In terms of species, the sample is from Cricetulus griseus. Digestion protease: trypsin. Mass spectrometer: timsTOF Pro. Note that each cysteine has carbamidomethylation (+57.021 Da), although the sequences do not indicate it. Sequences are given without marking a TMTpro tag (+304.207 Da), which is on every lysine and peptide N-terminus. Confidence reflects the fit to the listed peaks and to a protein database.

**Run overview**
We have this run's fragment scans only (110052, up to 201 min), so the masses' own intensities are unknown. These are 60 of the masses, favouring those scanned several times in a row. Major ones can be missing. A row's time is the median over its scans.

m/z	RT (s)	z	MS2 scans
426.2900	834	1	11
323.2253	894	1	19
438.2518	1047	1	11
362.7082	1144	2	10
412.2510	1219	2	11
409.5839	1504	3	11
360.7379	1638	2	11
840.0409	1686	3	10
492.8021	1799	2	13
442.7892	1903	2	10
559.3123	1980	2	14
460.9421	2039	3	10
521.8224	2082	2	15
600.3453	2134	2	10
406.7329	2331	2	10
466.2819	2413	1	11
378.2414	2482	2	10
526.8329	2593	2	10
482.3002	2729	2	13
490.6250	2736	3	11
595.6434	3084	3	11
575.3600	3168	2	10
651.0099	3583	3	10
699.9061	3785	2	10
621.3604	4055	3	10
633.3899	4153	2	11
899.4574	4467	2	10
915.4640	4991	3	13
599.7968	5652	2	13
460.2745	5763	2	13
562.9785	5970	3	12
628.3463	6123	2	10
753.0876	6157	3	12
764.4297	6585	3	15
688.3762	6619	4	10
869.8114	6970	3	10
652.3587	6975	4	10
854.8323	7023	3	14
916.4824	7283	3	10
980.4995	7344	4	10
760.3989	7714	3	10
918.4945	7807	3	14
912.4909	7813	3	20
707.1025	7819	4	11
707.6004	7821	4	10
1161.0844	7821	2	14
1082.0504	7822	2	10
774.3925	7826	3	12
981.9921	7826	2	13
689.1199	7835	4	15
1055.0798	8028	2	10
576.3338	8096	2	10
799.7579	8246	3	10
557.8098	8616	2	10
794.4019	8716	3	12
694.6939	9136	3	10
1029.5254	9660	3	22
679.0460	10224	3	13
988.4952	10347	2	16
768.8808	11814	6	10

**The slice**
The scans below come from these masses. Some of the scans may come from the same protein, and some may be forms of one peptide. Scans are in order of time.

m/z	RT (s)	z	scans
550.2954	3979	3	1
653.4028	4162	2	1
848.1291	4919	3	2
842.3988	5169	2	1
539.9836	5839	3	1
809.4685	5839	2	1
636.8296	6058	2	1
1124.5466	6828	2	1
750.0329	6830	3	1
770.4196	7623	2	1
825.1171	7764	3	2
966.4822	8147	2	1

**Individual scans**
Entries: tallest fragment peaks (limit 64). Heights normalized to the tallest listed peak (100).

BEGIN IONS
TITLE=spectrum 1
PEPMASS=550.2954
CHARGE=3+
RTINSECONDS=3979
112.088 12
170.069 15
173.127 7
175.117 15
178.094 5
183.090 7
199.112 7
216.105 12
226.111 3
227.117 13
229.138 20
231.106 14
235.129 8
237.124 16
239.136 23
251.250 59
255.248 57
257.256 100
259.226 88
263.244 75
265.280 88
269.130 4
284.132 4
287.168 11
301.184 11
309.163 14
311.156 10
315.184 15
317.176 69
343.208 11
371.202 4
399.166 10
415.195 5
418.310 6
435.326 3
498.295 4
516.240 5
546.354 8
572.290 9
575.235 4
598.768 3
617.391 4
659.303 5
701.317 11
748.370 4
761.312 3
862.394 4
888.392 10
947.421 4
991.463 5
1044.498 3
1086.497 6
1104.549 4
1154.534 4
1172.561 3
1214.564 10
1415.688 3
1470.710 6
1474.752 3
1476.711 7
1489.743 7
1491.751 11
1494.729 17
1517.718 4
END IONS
Candidate peptides:
* LQAQWEREER - fairly high, 90%
Protein: Scaffold attachment factor B1 isoform X2 (Safb, A0A9J7FZ43)
What each peak is: [(175.117, "y1"), (112.088, "R-NH3 immonium"), (701.317, "y5-NH3"), (1214.564, "y9-NH3"), (572.290, "y4-NH3"), (546.354, "b2"), (1086.497, "y8-NH3"), (415.195, "y3-H2O"), (617.391, "b3"), (1474.752, "b9")]

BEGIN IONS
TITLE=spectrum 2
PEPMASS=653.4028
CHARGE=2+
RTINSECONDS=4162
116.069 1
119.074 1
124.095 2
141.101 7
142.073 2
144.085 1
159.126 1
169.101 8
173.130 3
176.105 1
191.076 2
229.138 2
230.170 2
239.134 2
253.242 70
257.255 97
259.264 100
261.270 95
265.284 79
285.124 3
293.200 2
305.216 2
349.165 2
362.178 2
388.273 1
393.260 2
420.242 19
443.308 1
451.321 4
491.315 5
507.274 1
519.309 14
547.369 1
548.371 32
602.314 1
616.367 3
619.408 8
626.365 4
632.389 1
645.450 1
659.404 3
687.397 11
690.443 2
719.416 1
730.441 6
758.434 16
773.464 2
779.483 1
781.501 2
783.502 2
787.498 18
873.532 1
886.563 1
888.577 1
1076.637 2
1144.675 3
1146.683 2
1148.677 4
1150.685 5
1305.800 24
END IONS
Candidate peptides:
* DVPAAPK - high, 99%
Protein: Scaffold attachment factor B1 isoform X2 (Safb, A0A9J7FZ43)
What each peak is: [(548.371, "y2"), (1305.800, "precursor"), (420.242, "b1"), (787.498, "y5"), (758.434, "b5"), (519.309, "b2"), (687.397, "b4"), (619.408, "y3"), (730.441, "a5"), (491.315, "a2"), (451.321, "y1"), (616.367, "b3"), (659.404, "a4"), (690.443, "y4"), (305.216, "cleaved tag"), (886.563, "y6")]

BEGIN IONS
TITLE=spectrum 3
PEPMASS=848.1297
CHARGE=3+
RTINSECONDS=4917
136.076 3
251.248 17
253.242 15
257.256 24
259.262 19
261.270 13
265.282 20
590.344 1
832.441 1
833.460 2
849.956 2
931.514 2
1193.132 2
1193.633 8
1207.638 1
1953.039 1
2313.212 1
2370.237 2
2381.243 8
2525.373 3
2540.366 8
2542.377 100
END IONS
Candidate peptides:
* AVDNQVYVATASPARDEK - low, 60%
* another sequence or form - low, 40%
Protein: Omega-amidase NIT2 (Nit2, G3HMN4), if the peptide is right
What each peak is: [(2542.377, "precursor"), (1193.633, "b8"), (136.076, "Y immonium"), (931.514, "b6"), (590.344, "b3"), (1953.039, "y15"), (832.441, "b5")]

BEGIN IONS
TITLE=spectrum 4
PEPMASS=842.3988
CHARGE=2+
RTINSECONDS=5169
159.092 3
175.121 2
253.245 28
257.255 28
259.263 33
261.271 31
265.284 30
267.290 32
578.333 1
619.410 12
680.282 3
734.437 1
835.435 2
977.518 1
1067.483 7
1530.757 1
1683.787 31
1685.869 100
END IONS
Candidate peptides:
* AWQGAADGGMMER - low, 60%
* another sequence or form - low, 40%
Protein: Scaffold attachment factor B1 isoform X2 (Safb, A0A9J7FZ43), if the peptide is right
What each peak is: [(1683.787, "precursor"), (680.282, "y6"), (159.092, "W immonium"), (175.121, "y1")]

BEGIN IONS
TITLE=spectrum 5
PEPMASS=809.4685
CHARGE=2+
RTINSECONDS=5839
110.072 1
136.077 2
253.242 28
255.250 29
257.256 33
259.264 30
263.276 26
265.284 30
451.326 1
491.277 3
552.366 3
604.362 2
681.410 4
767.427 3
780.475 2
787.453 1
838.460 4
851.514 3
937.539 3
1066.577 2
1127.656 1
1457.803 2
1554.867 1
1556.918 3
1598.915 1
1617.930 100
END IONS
Candidate peptides:
* ADLYAVETK - fairly high, 90%
Protein: Omega-amidase NIT2 (Nit2, G3HMN4)
What each peak is: [(1617.930, "precursor"), (681.410, "y3"), (838.460, "b5"), (767.427, "b4"), (491.277, "b2"), (851.514, "y5"), (552.366, "y2"), (937.539, "b6"), (1066.577, "b7"), (604.362, "b3"), (780.475, "y4"), (136.077, "Y immonium"), (451.326, "y1"), (1127.656, "y7")]

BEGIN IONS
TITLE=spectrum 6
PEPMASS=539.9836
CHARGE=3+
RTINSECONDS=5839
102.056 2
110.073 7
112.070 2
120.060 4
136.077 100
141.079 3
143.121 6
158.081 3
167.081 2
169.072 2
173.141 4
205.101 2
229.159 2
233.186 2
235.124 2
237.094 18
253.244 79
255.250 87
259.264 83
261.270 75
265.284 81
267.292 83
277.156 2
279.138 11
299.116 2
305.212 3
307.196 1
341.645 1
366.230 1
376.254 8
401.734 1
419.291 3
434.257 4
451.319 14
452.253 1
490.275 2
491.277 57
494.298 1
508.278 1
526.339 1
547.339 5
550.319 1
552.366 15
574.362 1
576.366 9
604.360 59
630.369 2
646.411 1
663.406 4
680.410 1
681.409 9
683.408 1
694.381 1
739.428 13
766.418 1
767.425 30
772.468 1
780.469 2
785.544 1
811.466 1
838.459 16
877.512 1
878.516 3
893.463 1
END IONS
The same neutral mass as scan 5, at another charge and at about the same time. Recurring here: that scan's b2, b3, b4, b5, y1, y2, y3 and y4.
Candidate peptides:
* ADLYAVETK - high, 99%
Protein: Omega-amidase NIT2 (Nit2, G3HMN4)
What each peak is: [(136.077, "Y immonium"), (604.360, "b3"), (491.277, "b2"), (767.425, "b4"), (838.459, "b5"), (552.366, "y2"), (451.319, "y1"), (739.428, "a4"), (681.409, "y3"), (576.366, "a3"), (376.254, "b1"), (305.212, "cleaved tag"), (780.469, "y4"), (102.056, "E immonium")]

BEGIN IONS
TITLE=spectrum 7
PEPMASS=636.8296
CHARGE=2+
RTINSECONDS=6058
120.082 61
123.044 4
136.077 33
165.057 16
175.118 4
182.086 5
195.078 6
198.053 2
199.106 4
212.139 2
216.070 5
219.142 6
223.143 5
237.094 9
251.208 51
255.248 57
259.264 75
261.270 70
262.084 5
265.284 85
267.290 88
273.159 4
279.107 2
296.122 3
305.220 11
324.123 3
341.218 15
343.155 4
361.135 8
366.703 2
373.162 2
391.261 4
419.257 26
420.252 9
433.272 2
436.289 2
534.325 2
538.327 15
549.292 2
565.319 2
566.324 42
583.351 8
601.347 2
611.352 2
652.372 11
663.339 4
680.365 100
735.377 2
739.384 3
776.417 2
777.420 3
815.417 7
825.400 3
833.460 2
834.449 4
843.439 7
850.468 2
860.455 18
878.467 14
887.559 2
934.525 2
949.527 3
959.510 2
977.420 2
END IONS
Candidate peptides:
* NFNPTVNY - high, 98%
Protein: Translocon-associated protein subunit gamma (Ssr3, A0A3L7IIR3)
What each peak is: [(680.365, "b3"), (120.082, "F immonium"), (566.324, "b2"), (136.077, "Y immonium"), (419.257, "b1"), (860.455, "b5-H2O"), (538.327, "a2"), (878.467, "b5"), (652.372, "a3"), (391.261, "a1"), (663.339, "b3-NH3"), (777.420, "b4"), (296.122, "y2"), (850.468, "a5"), (549.292, "b2-NH3")]

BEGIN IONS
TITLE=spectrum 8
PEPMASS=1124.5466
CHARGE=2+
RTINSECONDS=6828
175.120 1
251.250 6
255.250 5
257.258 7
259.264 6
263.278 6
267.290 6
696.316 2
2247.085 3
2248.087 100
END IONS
Candidate peptides:
* TLSPGDNLSTFDTPYCR - low, 60%
* another sequence or form - low, 40%
Protein: Omega-amidase NIT2 (Nit2, G3HMN4), if the peptide is right
What each peak is: [(2248.087, "precursor"), (696.316, "y5"), (175.120, "y1")]

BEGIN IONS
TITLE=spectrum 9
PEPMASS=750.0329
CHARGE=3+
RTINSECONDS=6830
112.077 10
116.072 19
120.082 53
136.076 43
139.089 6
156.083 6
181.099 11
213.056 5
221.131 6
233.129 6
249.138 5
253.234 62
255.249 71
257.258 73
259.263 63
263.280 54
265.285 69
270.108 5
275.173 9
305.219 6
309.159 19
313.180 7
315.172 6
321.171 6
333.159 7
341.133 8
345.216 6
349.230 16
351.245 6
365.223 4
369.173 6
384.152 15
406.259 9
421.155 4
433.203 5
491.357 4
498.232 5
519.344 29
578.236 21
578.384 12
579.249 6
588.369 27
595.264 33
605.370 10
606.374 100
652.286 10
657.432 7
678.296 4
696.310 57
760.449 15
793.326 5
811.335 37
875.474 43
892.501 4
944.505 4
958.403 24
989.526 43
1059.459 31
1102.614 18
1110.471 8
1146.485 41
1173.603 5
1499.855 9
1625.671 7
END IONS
Candidate peptides:
* TLSPGDNLSTFDTPYCR - high, 99%
Protein: Omega-amidase NIT2 (Nit2, G3HMN4)
What each peak is: [(606.374, "b3"), (696.310, "y5"), (120.082, "F immonium"), (989.526, "b7"), (875.474, "b6"), (136.076, "Y immonium"), (1146.485, "y9"), (811.335, "y6"), (595.264, "y4"), (1059.459, "y8"), (519.344, "b2"), (588.369, "b3-H2O"), (958.403, "y7"), (578.236, "y4-NH3"), (384.152, "int. PGDN"), (760.449, "b5"), (578.384, "a3"), (406.259, "b1"), (1625.671, "y14-NH3"), (793.326, "y6-H2O"), (270.108, "int. PGD"), (421.155, "int. PYC"), (678.296, "y5-H2O")]

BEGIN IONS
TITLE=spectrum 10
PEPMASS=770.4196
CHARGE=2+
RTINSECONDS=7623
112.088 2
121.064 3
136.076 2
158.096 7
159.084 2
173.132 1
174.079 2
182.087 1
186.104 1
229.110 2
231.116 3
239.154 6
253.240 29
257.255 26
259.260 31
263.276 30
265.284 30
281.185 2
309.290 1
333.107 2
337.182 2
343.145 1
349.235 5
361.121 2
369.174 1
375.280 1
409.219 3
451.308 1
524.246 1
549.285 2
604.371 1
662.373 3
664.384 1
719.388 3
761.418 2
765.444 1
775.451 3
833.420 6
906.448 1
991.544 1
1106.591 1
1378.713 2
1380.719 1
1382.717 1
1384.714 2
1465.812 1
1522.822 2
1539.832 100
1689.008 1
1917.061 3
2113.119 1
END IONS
Candidate peptides:
* EDLLLQDFSR - fairly high, 85%
* another sequence or form - very low, 15%
Protein: Translocon-associated protein subunit gamma (Ssr3, A0A3L7IIR3)
What each peak is: [(1539.832, "precursor"), (662.373, "b3"), (775.451, "b4"), (409.219, "y3"), (112.088, "R-NH3 immonium"), (549.285, "b2"), (761.418, "precursor-H2O 2+"), (524.246, "y4"), (1106.591, "y9"), (991.544, "y8")]

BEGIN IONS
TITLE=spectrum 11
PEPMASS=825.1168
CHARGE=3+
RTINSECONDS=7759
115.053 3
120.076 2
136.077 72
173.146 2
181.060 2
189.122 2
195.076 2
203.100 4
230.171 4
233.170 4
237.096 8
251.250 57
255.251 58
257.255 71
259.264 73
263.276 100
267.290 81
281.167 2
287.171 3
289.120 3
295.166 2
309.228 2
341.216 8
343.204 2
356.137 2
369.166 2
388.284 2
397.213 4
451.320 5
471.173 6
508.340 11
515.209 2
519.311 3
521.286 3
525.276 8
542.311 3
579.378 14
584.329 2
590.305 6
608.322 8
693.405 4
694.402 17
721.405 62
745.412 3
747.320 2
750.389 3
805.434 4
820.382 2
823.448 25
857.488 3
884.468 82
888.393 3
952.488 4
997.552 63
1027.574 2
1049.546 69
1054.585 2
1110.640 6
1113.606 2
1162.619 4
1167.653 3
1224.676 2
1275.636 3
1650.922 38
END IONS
Candidate peptides:
* ESSIYLIGGSIPEEDAGK - high, 99%
Protein: Omega-amidase NIT2 (Nit2, G3HMN4)
What each peak is: [(884.468, "b5"), (136.077, "Y immonium"), (1049.546, "y7"), (997.552, "b6"), (721.405, "b4"), (823.448, "y5"), (694.402, "y4"), (579.378, "y3"), (508.340, "y2"), (608.322, "b3"), (341.216, "int. LIGG"), (525.276, "y7 2+"), (471.173, "int. PEED"), (1110.640, "b7"), (590.305, "b3-H2O"), (451.320, "y1"), (693.405, "a4"), (805.434, "y5-H2O"), (1162.619, "y8"), (952.488, "y6"), (521.286, "b2"), (1167.653, "b8"), (1224.676, "b9")]

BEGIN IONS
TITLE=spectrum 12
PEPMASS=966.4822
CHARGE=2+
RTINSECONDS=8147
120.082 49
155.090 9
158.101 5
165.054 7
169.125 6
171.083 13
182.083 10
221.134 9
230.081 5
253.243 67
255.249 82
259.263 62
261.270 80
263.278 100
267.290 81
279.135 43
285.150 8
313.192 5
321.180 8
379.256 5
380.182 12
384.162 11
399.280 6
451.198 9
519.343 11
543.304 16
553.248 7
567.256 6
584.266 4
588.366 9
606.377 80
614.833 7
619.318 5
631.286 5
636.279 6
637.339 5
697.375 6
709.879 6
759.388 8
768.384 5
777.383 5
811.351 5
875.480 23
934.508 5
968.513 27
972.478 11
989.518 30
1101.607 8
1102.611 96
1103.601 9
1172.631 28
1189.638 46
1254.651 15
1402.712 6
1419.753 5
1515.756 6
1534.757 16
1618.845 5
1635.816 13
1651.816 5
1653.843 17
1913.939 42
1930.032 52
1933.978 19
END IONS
Relative to scan 9, this peptide measures about 316.13 Da lighter. Shared peaks include scan 9's b2, b3, b6 and b7. Moved by the same mass: scan 9's y4 to 279.135 (y2 here), y5 to 380.182 (y3 here).
Candidate peptides:
* TLSPGDNLSTFDTPY - high, 99%
Protein: Omega-amidase NIT2 (Nit2, G3HMN4)
What each peak is: [(1102.611, "b8"), (606.377, "b3"), (120.082, "F immonium"), (1189.638, "b9"), (279.135, "y2"), (989.518, "b7"), (1172.631, "b9-NH3"), (875.480, "b6"), (1653.843, "b13"), (1534.757, "b12-H2O"), (1635.816, "b13-H2O"), (380.182, "y3"), (519.343, "b2"), (972.478, "b7-NH3"), (182.083, "y1"), (588.366, "b3-H2O"), (1419.753, "b11-H2O"), (584.266, "int. PGDNLS")]

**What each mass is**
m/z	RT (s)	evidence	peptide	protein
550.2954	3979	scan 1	LQAQWEREER	Safb
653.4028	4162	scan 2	DVPAAPK	Safb
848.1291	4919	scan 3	AVDNQVYVATASPARDEK (uncertain)	Nit2, if the peptide is right
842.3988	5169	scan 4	AWQGAADGGMMER (uncertain)	Safb, if the peptide is right
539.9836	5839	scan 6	ADLYAVETK	Nit2
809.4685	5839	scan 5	ADLYAVETK	Nit2
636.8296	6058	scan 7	NFNPTVNY	Ssr3
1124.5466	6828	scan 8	TLSPGDNLSTFDTPYCR (uncertain)	Nit2, if the peptide is right
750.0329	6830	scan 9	TLSPGDNLSTFDTPYCR	Nit2
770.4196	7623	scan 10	EDLLLQDFSR	Ssr3
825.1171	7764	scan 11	ESSIYLIGGSIPEEDAGK	Nit2
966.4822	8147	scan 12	TLSPGDNLSTFDTPY	Nit2

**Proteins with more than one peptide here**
- Scans 1 and 2: 2 peptides of Scaffold attachment factor B1 isoform X2 (Safb, A0A9J7FZ43). These scans cover residues 385-391 and 653-662 of its 938 residues. Scan 4 may belong here too.
- Scans 5, 6, 9, 11 and 12: 4 peptides of Omega-amidase NIT2 (Nit2, G3HMN4). These scans cover residues 75-92, 131-147 and 266-274 of its 276 residues. Scans 3 and 8 may belong here too.
- Scans 7 and 10: 2 peptides of Translocon-associated protein subunit gamma (Ssr3, A0A3L7IIR3). These scans cover residues 13-22 and 159-166 of its 185 residues.